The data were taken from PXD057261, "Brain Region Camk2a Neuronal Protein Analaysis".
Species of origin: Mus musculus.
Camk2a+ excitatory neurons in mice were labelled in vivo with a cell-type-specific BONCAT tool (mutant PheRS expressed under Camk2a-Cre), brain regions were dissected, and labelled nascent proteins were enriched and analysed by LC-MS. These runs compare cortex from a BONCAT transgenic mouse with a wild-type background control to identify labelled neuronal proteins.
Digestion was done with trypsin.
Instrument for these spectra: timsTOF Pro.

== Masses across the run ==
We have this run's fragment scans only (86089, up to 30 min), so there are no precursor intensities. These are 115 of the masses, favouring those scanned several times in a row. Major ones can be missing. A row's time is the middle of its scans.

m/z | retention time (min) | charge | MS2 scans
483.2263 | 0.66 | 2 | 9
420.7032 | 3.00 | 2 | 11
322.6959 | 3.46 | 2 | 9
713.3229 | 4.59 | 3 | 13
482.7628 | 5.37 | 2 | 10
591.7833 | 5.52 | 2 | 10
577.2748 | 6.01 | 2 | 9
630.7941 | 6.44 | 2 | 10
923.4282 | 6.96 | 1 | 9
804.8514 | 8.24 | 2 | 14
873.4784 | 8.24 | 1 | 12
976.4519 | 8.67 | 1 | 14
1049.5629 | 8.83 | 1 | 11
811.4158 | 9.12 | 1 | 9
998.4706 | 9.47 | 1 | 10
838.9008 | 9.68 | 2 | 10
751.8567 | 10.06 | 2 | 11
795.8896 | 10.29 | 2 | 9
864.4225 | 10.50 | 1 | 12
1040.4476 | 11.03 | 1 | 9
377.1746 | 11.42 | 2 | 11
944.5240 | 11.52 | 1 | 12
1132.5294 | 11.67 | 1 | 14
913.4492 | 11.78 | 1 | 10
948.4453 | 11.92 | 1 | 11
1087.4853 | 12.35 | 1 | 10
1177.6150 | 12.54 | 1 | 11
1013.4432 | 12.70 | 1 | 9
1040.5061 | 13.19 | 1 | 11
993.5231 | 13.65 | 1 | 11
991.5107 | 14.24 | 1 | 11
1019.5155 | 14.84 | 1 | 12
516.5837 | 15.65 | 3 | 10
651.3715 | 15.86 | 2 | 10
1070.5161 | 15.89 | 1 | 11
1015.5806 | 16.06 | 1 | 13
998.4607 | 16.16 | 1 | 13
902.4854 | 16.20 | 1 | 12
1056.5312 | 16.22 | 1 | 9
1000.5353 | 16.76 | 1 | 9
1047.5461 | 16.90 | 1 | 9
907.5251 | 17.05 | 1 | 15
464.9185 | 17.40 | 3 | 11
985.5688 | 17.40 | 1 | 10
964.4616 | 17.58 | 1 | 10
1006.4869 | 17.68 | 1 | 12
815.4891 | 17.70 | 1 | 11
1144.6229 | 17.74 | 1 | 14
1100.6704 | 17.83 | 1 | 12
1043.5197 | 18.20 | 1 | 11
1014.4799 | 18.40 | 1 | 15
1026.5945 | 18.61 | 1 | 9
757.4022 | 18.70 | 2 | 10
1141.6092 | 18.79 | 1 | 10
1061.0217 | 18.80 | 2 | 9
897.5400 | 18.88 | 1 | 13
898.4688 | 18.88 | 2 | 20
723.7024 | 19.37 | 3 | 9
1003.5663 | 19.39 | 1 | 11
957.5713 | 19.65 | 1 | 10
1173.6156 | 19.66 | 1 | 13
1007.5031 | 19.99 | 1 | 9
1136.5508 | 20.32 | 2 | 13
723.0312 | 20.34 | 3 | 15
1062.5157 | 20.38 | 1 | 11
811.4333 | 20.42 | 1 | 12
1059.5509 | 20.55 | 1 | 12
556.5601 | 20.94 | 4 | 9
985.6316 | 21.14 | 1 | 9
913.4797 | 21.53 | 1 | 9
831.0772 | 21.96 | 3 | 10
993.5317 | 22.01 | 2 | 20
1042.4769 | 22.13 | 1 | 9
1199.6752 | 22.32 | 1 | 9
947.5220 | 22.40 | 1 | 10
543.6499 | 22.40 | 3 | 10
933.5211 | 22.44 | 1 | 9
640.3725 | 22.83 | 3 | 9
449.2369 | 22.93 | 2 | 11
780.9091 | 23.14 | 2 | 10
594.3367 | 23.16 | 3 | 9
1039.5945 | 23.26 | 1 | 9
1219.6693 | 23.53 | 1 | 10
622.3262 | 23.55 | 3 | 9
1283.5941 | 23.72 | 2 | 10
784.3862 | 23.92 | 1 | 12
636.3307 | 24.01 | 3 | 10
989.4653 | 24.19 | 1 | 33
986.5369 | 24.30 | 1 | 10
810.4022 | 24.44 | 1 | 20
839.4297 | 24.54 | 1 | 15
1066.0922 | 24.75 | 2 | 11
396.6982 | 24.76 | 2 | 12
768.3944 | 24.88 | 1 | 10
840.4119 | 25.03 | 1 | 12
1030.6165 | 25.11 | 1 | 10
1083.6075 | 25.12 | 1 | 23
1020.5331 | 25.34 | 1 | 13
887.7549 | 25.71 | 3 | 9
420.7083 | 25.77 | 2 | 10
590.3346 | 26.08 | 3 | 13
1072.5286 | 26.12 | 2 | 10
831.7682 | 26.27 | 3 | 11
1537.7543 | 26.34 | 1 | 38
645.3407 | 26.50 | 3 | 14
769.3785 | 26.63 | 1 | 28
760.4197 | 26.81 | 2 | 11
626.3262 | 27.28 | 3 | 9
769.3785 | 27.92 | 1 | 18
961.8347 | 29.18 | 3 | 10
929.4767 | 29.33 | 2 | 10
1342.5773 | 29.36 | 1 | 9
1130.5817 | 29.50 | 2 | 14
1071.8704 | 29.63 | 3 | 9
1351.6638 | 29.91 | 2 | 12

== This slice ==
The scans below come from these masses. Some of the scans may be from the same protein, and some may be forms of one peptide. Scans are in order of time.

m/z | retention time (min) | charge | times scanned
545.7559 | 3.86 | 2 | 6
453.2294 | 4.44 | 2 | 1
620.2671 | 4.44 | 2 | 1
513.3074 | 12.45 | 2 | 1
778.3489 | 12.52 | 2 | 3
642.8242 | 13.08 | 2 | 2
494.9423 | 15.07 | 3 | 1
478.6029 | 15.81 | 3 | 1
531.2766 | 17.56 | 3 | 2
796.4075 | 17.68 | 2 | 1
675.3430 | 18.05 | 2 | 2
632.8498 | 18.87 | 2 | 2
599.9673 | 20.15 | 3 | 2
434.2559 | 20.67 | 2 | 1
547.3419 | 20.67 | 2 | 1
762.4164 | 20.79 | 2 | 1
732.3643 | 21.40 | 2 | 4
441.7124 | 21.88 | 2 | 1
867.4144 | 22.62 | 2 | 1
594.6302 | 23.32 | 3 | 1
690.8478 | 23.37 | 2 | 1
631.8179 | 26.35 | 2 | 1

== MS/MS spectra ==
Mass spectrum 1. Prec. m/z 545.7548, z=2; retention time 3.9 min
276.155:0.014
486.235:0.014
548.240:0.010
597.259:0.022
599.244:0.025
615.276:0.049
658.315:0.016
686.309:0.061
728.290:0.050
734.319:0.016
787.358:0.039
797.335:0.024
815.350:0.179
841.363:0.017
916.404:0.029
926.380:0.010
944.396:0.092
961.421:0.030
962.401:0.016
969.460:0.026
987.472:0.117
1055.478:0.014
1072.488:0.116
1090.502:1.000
Identified fragments: 276.155 (y2), 486.235 (b4), 597.259 (b5-H2O), 615.276 (b5), 658.315 (a6), 686.309 (b6), 734.319 (y6), 787.358 (a7), 797.335 (b7-H2O), 815.350 (b7), 916.404 (a8), 926.380 (b8-H2O), 944.396 (b8), 1090.502 (prec)
First choice: EAREEAEEK - very high

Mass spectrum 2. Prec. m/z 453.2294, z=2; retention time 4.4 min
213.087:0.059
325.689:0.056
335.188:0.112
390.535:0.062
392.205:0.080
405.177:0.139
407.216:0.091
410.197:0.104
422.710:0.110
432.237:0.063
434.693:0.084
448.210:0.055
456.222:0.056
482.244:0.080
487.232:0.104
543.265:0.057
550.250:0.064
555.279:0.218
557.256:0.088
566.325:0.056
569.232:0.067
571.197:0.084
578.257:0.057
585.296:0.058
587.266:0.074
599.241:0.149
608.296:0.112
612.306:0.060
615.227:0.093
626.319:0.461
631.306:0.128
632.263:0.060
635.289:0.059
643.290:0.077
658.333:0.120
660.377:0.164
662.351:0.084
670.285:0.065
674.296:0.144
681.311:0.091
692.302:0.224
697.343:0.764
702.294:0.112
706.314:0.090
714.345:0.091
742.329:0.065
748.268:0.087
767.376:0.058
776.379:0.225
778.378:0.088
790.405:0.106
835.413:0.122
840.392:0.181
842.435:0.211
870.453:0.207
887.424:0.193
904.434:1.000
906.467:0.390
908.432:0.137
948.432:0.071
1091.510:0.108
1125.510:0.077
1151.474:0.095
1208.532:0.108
Identified fragments: 335.188 (y3), 555.279 (y5), 608.296 (y6-H2O), 626.319 (y6), 697.343 (y7)
First choice: AHAAYGSTK - high

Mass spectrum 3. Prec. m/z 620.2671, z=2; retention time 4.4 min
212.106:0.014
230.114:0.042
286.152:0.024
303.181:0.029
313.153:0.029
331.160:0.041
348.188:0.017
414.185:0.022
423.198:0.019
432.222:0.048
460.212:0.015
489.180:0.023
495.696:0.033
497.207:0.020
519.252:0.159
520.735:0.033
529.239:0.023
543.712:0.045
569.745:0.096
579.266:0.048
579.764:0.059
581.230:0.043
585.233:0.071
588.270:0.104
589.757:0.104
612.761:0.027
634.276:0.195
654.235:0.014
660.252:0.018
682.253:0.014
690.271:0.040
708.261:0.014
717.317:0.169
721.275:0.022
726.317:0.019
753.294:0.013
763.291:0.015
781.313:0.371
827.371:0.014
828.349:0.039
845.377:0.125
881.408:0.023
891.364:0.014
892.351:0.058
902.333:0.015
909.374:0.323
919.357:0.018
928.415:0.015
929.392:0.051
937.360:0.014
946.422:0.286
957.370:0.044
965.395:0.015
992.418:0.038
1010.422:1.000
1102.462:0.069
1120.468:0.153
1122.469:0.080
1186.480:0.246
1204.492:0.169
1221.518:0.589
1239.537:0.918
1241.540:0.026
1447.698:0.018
Identified fragments: 212.106 (b2-H2O), 230.114 (b2), 286.152 (y2-NH3), 303.181 (y2), 313.153 (b3-H2O), 331.160 (b3), 432.222 (y3), 497.207 (y8-NH3^2), 519.252 (y4), 569.745 (y9^2), 588.270 (prec-CH4SO^2), 634.276 (y5), 717.317 (y6-CH4SO), 721.275 (b6), 763.291 (y6-H2O), 781.313 (y6), 845.377 (y7-CH4SO), 891.364 (y7-H2O), 892.351 (y7-NH3), 909.374 (y7), 919.357 (b8-H2O), 937.360 (b8), 946.422 (y8-CH4SO), 992.418 (y8-H2O), 1010.422 (y8), 1120.468 (y9-H2O)
First choice: TQTQM(ox)DSEQR - very high

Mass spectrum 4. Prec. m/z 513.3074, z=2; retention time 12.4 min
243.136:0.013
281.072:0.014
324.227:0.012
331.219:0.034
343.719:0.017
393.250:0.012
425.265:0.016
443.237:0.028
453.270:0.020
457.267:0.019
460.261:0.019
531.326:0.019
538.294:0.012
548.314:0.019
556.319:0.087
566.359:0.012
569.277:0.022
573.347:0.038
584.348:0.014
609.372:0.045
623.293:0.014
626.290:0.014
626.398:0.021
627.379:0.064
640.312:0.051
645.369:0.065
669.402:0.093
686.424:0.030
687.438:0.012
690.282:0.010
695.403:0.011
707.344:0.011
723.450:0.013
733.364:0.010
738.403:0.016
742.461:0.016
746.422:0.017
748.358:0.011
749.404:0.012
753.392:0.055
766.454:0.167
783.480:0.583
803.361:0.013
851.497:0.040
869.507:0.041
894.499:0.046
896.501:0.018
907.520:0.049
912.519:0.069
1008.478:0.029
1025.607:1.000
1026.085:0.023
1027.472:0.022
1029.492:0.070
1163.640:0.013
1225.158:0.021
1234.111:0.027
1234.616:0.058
Identified fragments: 243.136 (b2), 324.227 (int. PLL), 331.219 (y2), 343.719 (y5^2), 443.237 (y3-NH3), 453.270 (b4), 460.261 (y3), 556.319 (y4-NH3), 566.359 (b5), 573.347 (y4), 609.372 (int. PLLER), 669.402 (y5-NH3), 686.424 (y5), 695.403 (b6), 766.454 (y6-NH3), 783.480 (y6), 851.497 (b7), 912.519 (y7), 1025.607 (prec)
First choice: LEPLLERR - very high

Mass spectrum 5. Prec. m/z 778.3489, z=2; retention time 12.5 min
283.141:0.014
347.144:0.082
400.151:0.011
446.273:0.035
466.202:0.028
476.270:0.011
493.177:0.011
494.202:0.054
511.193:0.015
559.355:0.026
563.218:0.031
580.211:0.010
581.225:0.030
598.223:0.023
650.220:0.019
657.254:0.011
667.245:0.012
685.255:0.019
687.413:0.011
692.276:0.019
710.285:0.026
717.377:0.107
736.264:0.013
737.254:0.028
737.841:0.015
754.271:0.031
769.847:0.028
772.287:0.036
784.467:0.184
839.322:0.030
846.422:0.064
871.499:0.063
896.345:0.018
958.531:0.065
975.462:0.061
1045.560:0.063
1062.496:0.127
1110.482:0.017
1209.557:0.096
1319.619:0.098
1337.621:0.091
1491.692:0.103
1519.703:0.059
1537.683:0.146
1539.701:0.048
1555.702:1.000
Identified fragments: 283.141 (b3-CH4SO), 476.270 (y4), 494.202 (b4), 692.276 (b6-H2O), 710.285 (b6), 717.377 (y7), 769.847 (prec-NH3^2), 839.322 (b7), 846.422 (y8), 896.345 (b8), 975.462 (y9), 1062.496 (y10), 1209.557 (y11), 1319.619 (y12-H2O), 1337.621 (y12), 1555.702 (prec)
First choice: M(ox)AQFSEEGPSELSK - very high

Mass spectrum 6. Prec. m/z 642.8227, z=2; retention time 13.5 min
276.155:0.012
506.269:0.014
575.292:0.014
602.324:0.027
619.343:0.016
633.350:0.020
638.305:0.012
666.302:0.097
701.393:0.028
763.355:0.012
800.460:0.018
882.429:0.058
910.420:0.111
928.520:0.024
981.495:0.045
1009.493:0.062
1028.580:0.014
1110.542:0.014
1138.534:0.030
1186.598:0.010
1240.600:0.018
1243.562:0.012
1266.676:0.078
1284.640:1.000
Identified fragments: 276.155 (y2), 506.269 (b4), 619.343 (y5), 638.305 (a5), 666.302 (b5), 763.355 (b6), 882.429 (a7), 910.420 (b7), 981.495 (a8), 1009.493 (b8), 1110.542 (a9), 1138.534 (b9), 1284.640 (prec)
First choice: TRFTC(cam)PFVEK - very high

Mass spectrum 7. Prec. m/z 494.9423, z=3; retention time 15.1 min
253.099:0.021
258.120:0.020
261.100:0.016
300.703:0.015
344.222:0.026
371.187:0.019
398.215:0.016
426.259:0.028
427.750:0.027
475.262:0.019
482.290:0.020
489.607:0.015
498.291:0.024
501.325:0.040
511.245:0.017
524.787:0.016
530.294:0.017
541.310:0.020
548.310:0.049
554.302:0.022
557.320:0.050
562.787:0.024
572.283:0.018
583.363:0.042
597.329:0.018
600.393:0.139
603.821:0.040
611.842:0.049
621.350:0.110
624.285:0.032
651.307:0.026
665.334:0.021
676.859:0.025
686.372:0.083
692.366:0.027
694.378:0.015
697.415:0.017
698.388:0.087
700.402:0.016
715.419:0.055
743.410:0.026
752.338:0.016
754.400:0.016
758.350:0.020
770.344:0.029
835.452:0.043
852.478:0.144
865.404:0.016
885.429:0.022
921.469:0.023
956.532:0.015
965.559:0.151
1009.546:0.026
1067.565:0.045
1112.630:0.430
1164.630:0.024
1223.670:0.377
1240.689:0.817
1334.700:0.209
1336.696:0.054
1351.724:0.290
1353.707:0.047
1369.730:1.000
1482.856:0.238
Identified fragments: 300.703 (y5^2), 398.215 (int. FIH), 501.325 (y4), 548.310 (y9-NH3^2), 583.363 (y5-NH3), 600.393 (y5), 611.842 (y10-H2O^2), 676.859 (y11-NH3^2), 697.415 (y6-H2O), 698.388 (y6-NH3), 715.419 (y6), 835.452 (y7-NH3), 852.478 (y7), 965.559 (y8), 1112.630 (y9), 1223.670 (y10-NH3), 1240.689 (y10), 1351.724 (y11-H2O), 1369.730 (y11)
First choice: IEQFIHDVGLRR - very high

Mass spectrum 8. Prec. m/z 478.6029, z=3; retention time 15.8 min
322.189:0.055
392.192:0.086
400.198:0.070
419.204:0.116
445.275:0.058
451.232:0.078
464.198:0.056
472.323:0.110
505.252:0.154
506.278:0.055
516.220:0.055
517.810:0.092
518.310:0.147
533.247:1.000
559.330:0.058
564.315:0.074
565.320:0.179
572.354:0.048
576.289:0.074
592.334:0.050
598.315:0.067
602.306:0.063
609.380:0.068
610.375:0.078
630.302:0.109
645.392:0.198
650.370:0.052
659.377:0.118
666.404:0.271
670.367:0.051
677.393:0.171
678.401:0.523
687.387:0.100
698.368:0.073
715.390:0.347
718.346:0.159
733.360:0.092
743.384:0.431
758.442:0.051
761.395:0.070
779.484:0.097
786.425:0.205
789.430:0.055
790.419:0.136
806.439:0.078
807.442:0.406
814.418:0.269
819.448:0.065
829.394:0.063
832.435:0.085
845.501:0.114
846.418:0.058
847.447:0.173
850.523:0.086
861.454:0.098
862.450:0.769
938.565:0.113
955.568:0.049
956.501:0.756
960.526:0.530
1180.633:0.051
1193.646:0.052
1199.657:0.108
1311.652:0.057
Identified fragments: 400.198 (b3), 472.323 (y4), 517.810 (y10^2), 609.380 (y5), 666.404 (y6), 779.484 (y7), 850.523 (y8), 1180.633 (y11-NH3)
First choice: VHYPSALGHLAIR - high

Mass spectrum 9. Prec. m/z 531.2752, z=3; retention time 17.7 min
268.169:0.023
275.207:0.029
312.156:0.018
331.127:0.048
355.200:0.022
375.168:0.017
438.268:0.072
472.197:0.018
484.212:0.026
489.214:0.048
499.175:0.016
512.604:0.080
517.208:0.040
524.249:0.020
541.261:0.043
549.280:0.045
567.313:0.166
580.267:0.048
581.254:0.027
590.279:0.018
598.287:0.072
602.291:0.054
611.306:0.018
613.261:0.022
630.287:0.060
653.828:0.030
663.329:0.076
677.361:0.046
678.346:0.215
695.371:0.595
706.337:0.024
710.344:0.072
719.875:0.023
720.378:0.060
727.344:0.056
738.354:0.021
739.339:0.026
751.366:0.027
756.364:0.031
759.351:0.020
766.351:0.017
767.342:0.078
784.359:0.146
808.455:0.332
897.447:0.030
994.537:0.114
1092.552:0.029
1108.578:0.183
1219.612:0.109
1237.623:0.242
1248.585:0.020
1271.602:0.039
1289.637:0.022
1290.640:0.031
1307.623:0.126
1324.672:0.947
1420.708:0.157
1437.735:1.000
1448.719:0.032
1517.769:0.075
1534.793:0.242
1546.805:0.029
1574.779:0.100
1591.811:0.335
Identified fragments: 268.169 (b3), 275.207 (y2), 331.127 (int. SEN), 355.200 (b4), 438.268 (y3), 517.208 (int. SENW), 541.261 (int. PLSEN), 567.313 (y4), 580.267 (b6-H2O), 581.254 (b6-NH3), 598.287 (b6), 653.828 (y10-H2O^2), 677.361 (y5-H2O), 678.346 (y5-NH3), 695.371 (y5), 727.344 (int. PLSENW), 756.364 (a7), 766.351 (b7-H2O), 767.342 (b7-NH3), 784.359 (b7), 808.455 (y6), 897.447 (b8), 994.537 (y7), 1108.578 (y8), 1219.612 (y9-H2O), 1237.623 (y9), 1307.623 (y10-NH3), 1420.708 (y11-NH3), 1437.735 (y11), 1517.769 (y12-NH3), 1534.793 (y12), 1591.811 (prec)
First choice: GPLSENWIQEYKK - very high

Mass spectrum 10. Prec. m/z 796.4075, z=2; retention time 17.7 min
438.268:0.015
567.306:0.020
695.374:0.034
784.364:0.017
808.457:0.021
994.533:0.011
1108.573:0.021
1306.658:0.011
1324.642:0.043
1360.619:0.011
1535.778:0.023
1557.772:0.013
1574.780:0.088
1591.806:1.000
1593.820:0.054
The same neutral mass as scan 9, in a different charge state and at about the same time. The peaks in common include scan 9's b7, y3, y4, y5, y6, y7 and y8.
Identified fragments: 438.268 (y3), 567.306 (y4), 695.374 (y5), 784.364 (b7), 808.457 (y6), 994.533 (y7), 1108.573 (y8), 1306.658 (y10-H2O), 1324.642 (y10), 1591.806 (prec)
First choice: GPLSENWIQEYKK - high

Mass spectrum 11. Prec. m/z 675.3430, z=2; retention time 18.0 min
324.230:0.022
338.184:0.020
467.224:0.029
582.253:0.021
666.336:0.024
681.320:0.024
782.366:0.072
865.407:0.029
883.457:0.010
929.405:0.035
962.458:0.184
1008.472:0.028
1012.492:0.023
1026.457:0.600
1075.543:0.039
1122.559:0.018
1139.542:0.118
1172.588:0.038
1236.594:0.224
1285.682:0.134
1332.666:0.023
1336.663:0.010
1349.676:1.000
Identified fragments: 324.230 (b3), 338.184 (y2), 467.224 (y3), 582.253 (y4), 666.336 (prec-H2O^2), 681.320 (y5), 782.366 (y6), 865.407 (y7-CH4SO), 883.457 (b8), 929.405 (y7), 962.458 (y8-CH4SO), 1012.492 (b9), 1026.457 (y8), 1075.543 (y9-CH4SO), 1139.542 (y9), 1172.588 (y10-CH4SO), 1236.594 (y10), 1349.676 (prec)
First choice: IPLPM(ox)TVDEYR - very high

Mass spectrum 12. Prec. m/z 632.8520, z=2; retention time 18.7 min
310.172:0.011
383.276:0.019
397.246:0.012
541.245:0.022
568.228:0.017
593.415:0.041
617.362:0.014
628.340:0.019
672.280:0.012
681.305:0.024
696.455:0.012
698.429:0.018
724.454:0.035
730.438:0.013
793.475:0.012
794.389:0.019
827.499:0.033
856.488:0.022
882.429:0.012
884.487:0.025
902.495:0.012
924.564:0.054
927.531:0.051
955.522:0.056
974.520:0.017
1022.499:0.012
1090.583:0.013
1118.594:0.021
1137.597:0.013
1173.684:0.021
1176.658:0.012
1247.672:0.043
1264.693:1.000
Identified fragments: 310.172 (y2), 383.276 (b3), 541.245 (y4), 593.415 (b5), 672.280 (y5), 696.455 (a6), 724.454 (b6), 856.488 (a7), 882.429 (y7), 884.487 (b7), 927.531 (a8), 955.522 (b8), 1118.594 (b9), 1264.693 (prec)
First choice: RLLPIMC(cam)AYK - high

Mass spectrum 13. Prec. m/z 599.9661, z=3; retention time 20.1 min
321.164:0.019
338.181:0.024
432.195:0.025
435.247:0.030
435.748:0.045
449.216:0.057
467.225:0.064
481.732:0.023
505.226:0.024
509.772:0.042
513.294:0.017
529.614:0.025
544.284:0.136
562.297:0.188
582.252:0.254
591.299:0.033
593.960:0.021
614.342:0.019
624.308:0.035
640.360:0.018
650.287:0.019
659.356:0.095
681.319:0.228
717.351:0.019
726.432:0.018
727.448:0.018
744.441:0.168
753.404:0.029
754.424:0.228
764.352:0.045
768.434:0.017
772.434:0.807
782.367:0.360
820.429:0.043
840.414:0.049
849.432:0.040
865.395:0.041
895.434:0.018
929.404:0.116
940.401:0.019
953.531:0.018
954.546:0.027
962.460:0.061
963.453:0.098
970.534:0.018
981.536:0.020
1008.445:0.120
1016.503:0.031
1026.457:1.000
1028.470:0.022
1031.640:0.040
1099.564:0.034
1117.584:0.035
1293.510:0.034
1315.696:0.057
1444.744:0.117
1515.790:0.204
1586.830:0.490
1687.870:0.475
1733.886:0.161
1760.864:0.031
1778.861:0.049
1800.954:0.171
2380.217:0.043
Relative to scan 11, the neutral mass is about 448.21 Da heavier. The peaks in common include scan 11's y2, y3, y4, y5, y6, y7 and y8. Moved by the same mass: scan 11's b3 to 772.434 (b6 here).
Identified fragments: 338.181 (y2), 435.247 (b7^2), 449.216 (b3), 467.225 (y3), 505.226 (y8-NH3^2), 544.284 (b4-H2O), 562.297 (b4), 582.252 (y4), 593.960 (prec-H2O^3), 659.356 (b5), 681.319 (y5), 744.441 (a6), 754.424 (b6-H2O), 764.352 (y6-H2O), 772.434 (b6), 782.367 (y6), 929.404 (y7), 962.460 (y8-CH4SO), 1008.445 (y8-H2O), 1026.457 (y8), 1099.564 (b9-H2O), 1117.584 (b9)
First choice: EYRIPLPM(ox)TVDEYR - very high

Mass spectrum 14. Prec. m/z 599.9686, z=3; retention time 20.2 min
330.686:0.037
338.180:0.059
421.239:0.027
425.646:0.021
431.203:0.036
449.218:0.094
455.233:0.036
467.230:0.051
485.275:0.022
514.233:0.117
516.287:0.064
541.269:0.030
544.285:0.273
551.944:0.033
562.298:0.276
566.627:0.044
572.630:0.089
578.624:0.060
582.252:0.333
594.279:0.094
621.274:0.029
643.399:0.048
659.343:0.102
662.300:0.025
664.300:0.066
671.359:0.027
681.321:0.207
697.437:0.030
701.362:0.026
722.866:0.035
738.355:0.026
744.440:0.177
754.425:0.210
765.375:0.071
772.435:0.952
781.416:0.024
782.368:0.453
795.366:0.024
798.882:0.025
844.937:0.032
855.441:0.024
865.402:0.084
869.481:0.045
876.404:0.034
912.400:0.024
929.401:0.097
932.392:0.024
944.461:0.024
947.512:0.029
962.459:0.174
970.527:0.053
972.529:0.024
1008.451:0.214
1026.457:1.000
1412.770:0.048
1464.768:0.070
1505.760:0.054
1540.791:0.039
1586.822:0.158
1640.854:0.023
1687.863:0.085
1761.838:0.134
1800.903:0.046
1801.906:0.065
The same precursor as scan 13 and at about the same time. Recurring here: that scan's b6, y2, y3, y4, y5, y6, y7 and y8.
Identified fragments: 338.180 (y2), 431.203 (b3-H2O), 449.218 (b3), 455.233 (int. PLPM(ox)), 467.230 (y3), 544.285 (b4-H2O), 562.298 (b4), 582.252 (y4), 659.343 (b5), 664.300 (y5-NH3), 681.321 (y5), 744.440 (a6), 754.425 (b6-H2O), 772.435 (b6), 782.368 (y6), 865.402 (y7-CH4SO), 869.481 (b7), 929.401 (y7), 962.459 (y8-CH4SO), 1008.451 (y8-H2O), 1026.457 (y8), 1505.760 (y12)
First choice: EYRIPLPM(ox)TVDEYR - very high

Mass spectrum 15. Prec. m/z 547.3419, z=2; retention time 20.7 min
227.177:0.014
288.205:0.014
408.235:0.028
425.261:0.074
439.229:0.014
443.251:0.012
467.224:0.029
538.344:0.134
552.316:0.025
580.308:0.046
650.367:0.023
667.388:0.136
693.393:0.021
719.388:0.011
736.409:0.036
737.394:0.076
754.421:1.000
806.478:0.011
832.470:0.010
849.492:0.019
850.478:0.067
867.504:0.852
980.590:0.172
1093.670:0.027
Identified fragments: 227.177 (b2), 288.205 (y2), 408.235 (y3-NH3), 425.261 (y3), 443.251 (int. LISE), 467.224 (int. SELH), 538.344 (y4), 650.367 (y5-NH3), 667.388 (y5), 736.409 (y6-H2O), 737.394 (y6-NH3), 754.421 (y6), 806.478 (b7), 849.492 (y7-H2O), 850.478 (y7-NH3), 867.504 (y7), 980.590 (y8), 1093.670 (prec)
First choice: LLISELHLR - very high

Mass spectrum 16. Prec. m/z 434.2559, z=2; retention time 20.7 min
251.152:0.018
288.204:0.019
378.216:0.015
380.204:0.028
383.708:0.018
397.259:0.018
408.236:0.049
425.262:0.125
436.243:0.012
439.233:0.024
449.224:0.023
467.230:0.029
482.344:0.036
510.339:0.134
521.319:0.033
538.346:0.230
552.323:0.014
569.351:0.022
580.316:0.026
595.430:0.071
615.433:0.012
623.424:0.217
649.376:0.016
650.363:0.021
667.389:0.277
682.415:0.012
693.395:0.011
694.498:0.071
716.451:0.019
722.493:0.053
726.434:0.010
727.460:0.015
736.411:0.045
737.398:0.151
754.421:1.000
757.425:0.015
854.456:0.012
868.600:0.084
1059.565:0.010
Relative to scan 15, this peptide measures about 226.17 Da lighter. The peaks in common include that scan's y2, y3, y4, y5 and y6.
Identified fragments: 251.152 (int. LH), 288.204 (y2), 408.236 (y3-NH3), 425.262 (y3), 521.319 (y4-NH3), 538.346 (y4), 649.376 (y5-H2O), 650.363 (y5-NH3), 667.389 (y5), 693.395 (b6), 736.411 (y6-H2O), 737.398 (y6-NH3), 754.421 (y6)
First choice: ISELHLR - very high

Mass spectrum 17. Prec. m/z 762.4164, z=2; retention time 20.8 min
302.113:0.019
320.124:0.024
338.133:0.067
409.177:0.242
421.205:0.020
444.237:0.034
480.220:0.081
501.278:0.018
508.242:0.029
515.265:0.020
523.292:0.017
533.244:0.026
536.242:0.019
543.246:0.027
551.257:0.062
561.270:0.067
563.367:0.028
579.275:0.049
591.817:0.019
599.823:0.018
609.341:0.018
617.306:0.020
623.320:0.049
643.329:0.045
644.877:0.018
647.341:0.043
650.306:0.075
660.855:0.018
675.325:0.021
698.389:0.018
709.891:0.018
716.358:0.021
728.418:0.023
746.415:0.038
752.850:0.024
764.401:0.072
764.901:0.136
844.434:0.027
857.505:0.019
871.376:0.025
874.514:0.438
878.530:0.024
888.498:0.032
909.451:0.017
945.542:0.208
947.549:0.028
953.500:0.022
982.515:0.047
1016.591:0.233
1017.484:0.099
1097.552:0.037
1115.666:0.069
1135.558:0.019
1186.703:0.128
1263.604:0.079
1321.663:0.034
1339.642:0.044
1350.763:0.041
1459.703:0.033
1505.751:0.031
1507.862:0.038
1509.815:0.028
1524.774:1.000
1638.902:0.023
Identified fragments: 320.124 (b3-H2O), 338.133 (b3), 409.177 (b4), 508.242 (b5), 561.270 (b6-H2O), 563.367 (y4), 579.275 (b6), 650.306 (b7), 709.891 (y13-H2O^2), 857.505 (y7-NH3), 874.514 (y7), 945.542 (y8), 1016.591 (y9), 1115.666 (y10), 1186.703 (y11)
First choice: SSYAVAAPVDFLRK - high

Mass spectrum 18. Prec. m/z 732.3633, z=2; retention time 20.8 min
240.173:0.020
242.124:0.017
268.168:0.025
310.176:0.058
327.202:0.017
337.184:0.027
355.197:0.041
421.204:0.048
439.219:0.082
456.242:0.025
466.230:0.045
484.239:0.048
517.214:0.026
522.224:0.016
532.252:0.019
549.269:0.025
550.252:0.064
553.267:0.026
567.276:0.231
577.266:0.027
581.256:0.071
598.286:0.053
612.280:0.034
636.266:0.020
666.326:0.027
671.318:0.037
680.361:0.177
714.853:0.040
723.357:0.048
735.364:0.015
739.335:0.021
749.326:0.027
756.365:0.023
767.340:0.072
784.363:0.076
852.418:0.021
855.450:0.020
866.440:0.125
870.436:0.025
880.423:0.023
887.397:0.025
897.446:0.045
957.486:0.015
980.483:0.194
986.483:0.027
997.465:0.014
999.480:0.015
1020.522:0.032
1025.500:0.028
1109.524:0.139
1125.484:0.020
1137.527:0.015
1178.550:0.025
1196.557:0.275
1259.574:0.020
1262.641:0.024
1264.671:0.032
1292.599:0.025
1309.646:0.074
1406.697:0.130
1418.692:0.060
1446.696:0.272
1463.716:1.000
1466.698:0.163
Against scan 10, this peptide measures about 128.09 Da lighter. The peaks in common include scan 10's b7. Moved by the same mass: scan 10's y3 to 310.176 (y2 here), y4 to 439.219 (y3 here), y5 to 567.276 (y4 here), y6 to 680.361 (y5 here), y7 to 866.440 (y6 here).
Identified fragments: 240.173 (a3), 268.168 (b3), 310.176 (y2), 327.202 (a4), 337.184 (b4-H2O), 355.197 (b4), 421.204 (y3-H2O), 439.219 (y3), 456.242 (a5), 466.230 (b5-H2O), 484.239 (b5), 549.269 (y4-H2O), 550.252 (y4-NH3), 567.276 (y4), 581.256 (b6-NH3), 598.286 (b6), 680.361 (y5), 723.357 (prec-H2O^2), 756.365 (a7), 767.340 (b7-NH3), 784.363 (b7), 866.440 (y6), 880.423 (b8-NH3), 897.446 (b8), 980.483 (y7), 1025.500 (b9), 1109.524 (y8), 1137.527 (b10-NH3), 1178.550 (y9-H2O), 1196.557 (y9), 1309.646 (y10), 1406.697 (y11), 1463.716 (prec)
First choice: GPLSENWIQEYK - very high

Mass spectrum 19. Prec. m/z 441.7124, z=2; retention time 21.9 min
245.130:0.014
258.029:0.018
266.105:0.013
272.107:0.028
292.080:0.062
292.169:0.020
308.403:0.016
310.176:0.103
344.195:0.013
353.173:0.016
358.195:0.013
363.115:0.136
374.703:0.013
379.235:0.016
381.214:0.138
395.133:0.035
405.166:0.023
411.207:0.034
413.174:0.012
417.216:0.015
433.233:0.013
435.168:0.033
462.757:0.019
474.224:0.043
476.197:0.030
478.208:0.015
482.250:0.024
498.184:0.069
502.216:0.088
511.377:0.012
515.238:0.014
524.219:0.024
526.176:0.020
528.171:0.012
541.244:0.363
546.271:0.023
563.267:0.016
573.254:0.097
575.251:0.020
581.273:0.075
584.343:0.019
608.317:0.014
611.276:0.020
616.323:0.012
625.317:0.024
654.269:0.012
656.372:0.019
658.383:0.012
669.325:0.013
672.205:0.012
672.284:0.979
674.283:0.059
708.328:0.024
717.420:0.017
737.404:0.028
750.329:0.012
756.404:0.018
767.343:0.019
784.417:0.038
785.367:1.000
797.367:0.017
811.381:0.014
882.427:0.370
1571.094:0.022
Compared with scan 12, the neutral mass is about 382.28 Da lighter. Recurring here: that scan's y2, y4 and y5. Moved by the same mass: scan 12's b7 to 502.216 (b4 here), b8 to 573.254 (b5 here).
Identified fragments: 245.130 (int. IM), 292.080 (int. MC(cam)), 310.176 (y2), 363.115 (int. MC(cam)A), 381.214 (y3), 405.166 (int. IMC(cam)), 474.224 (a4), 476.197 (int. IMC(cam)A), 502.216 (b4), 524.219 (y4-NH3), 526.176 (int. MC(cam)AY), 541.244 (y4), 573.254 (b5), 672.284 (y5), 785.367 (y6), 882.427 (prec)
First choice: PIMC(cam)AYK - high; or PLMC(cam)AYK - very low
The sequence fits with Ile and with Leu.

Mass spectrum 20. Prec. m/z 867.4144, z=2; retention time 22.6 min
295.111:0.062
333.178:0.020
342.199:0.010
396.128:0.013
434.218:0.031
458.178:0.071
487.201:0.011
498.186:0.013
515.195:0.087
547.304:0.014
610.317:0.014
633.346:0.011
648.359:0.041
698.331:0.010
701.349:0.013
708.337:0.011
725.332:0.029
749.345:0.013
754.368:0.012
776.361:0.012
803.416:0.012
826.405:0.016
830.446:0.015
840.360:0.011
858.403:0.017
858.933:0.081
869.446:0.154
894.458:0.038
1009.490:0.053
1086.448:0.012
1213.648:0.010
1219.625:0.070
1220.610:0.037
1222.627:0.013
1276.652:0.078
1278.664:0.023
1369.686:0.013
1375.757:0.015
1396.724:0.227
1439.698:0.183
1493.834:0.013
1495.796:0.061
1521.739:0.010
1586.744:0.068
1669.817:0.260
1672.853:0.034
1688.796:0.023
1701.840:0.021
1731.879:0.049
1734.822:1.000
Identified fragments: 295.111 (b2), 333.178 (y3), 434.218 (y4), 458.178 (b3), 487.201 (a4), 515.195 (b4), 547.304 (y5), 610.317 (y11^2), 648.359 (y6), 725.332 (b6), 776.361 (b7-CH4SO), 840.360 (b7), 858.403 (prec-H2O^2), 894.458 (y8), 1009.490 (y9), 1086.448 (b9), 1219.625 (y11), 1276.652 (y12), 1439.698 (y13), 1586.744 (y14)
First choice: FM(ox)YGPLDM(ox)VTLTGEK - very high

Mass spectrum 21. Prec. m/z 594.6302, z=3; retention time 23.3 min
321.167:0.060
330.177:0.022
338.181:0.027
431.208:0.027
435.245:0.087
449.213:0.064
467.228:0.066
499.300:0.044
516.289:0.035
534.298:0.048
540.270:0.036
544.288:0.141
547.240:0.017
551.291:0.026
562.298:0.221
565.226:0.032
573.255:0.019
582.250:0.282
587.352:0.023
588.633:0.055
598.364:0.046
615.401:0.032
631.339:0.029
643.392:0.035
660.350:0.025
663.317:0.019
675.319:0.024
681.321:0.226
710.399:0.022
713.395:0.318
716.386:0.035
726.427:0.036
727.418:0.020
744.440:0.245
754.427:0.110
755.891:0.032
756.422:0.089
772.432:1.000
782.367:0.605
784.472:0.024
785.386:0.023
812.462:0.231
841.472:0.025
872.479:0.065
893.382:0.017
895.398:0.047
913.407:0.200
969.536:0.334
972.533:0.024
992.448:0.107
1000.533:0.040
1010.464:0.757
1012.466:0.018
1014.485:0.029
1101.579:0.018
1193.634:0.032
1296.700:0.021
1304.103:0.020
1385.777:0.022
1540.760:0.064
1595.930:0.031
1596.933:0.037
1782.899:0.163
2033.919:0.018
Compared with scan 13, the neutral mass is about 16.01 Da lighter. Recurring here: that scan's b4, b6, b7^2, y2, y3, y4, y5 and y6. Shifted by that mass: scan 13's b9 to 1101.579, y7 to 913.407, y8 to 1010.464.
Identified fragments: 330.177 (b5^2), 338.181 (y2), 431.208 (b3-H2O), 435.245 (b7^2), 449.213 (b3), 467.228 (y3), 544.288 (b4-H2O), 551.291 (b9^2), 562.298 (b4), 565.226 (y4-NH3), 582.250 (y4), 588.633 (prec-H2O^3), 663.317 (y5-H2O), 681.321 (y5), 744.440 (a6), 754.427 (b6-H2O), 772.432 (b6), 782.367 (y6), 895.398 (y7-H2O), 913.407 (y7), 972.533 (a8), 992.448 (y8-H2O), 1000.533 (b8), 1010.464 (y8), 1101.579 (b9)
First choice: EYRIPLPMTVDEYR - high
Likely co-fragmented peptide: RTGAIVDVPVGEELLGR/3 at m/z 594.34, with 499.300 (b5), 587.352 (y5), 598.364 (b6), 713.395 (b7), 812.462 (b8), 872.479 (y8), 969.536 (y9)

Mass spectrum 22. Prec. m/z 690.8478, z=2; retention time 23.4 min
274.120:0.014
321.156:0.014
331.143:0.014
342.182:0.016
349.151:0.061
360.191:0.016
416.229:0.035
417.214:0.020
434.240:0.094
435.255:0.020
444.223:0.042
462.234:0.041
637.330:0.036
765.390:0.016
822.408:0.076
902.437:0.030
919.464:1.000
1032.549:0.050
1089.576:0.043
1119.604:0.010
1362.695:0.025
Identified fragments: 274.120 (b3-H2O), 321.156 (a4), 331.143 (b4-H2O), 349.151 (b4), 434.240 (a5), 444.223 (b5-H2O), 462.234 (b5), 637.330 (y5), 765.390 (y6), 822.408 (y7), 902.437 (y8-NH3), 919.464 (y8), 1032.549 (y9), 1089.576 (y10)
First choice: GSFGLPGQSDFLR - very high

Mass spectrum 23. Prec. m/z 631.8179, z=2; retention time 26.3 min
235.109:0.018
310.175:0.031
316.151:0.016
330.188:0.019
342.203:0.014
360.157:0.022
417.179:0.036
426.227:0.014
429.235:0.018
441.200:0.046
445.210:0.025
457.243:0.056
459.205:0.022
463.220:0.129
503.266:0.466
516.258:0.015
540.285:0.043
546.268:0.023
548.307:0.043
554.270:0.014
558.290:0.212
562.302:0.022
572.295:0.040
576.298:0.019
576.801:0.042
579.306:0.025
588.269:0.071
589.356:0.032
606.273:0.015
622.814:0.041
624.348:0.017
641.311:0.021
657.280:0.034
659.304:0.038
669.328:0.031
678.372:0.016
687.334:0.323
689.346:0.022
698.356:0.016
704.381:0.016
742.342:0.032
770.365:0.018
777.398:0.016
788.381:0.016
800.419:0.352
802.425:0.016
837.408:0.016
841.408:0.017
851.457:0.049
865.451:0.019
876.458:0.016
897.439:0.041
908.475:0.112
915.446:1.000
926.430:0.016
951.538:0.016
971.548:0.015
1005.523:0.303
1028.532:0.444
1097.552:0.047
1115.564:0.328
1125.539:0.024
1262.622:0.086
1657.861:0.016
Identified fragments: 235.109 (b2), 310.175 (y2), 316.151 (int. SID), 342.203 (int. IDI), 429.235 (int. SIDI), 445.210 (b4-H2O), 457.243 (y3), 459.205 (int. DIET), 463.220 (b4), 540.285 (y4-H2O), 548.307 (a5), 558.290 (y4), 576.298 (b5), 622.814 (prec-H2O^2), 669.328 (y5-H2O), 687.334 (y5), 788.381 (b7-H2O), 800.419 (y6), 897.439 (y7-H2O), 915.446 (y7), 1028.532 (y8), 1097.552 (y9-H2O), 1115.564 (y9)
First choice: FSIDIETFYK - very high

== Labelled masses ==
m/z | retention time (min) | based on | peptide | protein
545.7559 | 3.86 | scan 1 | EAREEAEEK | Ranbp1
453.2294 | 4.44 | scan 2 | AHAAYGSTK | Pitpnm2
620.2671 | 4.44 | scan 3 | TQTQM(ox)DSEQR | Pitpnm2
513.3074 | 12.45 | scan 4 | LEPLLERR | Pitpnm2
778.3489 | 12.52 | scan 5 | M(ox)AQFSEEGPSELSK | Pitpnm2
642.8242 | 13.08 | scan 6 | TRFTC(cam)PFVEK | Pitpnm2
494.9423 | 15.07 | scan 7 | IEQFIHDVGLRR | Pitpnm1
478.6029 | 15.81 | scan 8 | VHYPSALGHLAIR | Pitpnm2
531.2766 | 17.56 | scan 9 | GPLSENWIQEYKK | Pitpnm2
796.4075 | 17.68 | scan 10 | GPLSENWIQEYKK | Pitpnm2
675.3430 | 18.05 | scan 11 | IPLPM(ox)TVDEYR | Pitpnm2
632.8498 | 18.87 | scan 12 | RLLPIMC(cam)AYK | Pitpnm2
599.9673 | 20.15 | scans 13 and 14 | EYRIPLPM(ox)TVDEYR | Pitpnm2
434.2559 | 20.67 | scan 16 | ISELHLR | Pitpnm2
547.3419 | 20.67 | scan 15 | LLISELHLR | Pitpnm2
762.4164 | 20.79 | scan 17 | SSYAVAAPVDFLRK | Pitpnm1
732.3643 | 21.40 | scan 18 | GPLSENWIQEYK | Pitpnm2
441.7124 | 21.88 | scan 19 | PIMC(cam)AYK | Pitpnm2 (or a close relative)
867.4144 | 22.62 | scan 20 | FM(ox)YGPLDM(ox)VTLTGEK | Pitpnm2
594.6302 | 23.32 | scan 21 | EYRIPLPMTVDEYR | Pitpnm2
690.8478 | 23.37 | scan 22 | GSFGLPGQSDFLR | Pitpnm2
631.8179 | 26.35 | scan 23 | FSIDIETFYK | Pitpnm2

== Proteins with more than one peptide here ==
- Scans 2, 3, 4, 5, 6, 8, 9, 10, 11, 12, 13, 14, 15, 16, 18, 19, 20, 21, 22 and 23: 17 peptides of Membrane-associated phosphatidylinositol transfer protein 2 (Pitpnm2, Q6ZPQ6). These scans cover residues 5-18, 97-116, 170-192, 257-270, 459-471, 755-762, 1010-1024, 1181-1198, 1262-1274 and 1297-1306 of its 1335 residues. 1 of the peptides could also come from a close relative.
- Scans 7 and 17: 2 peptides of Membrane-associated phosphatidylinositol transfer protein 1 (Pitpnm1, O35954). These scans cover residues 206-217 and 1189-1202 of its 1243 residues.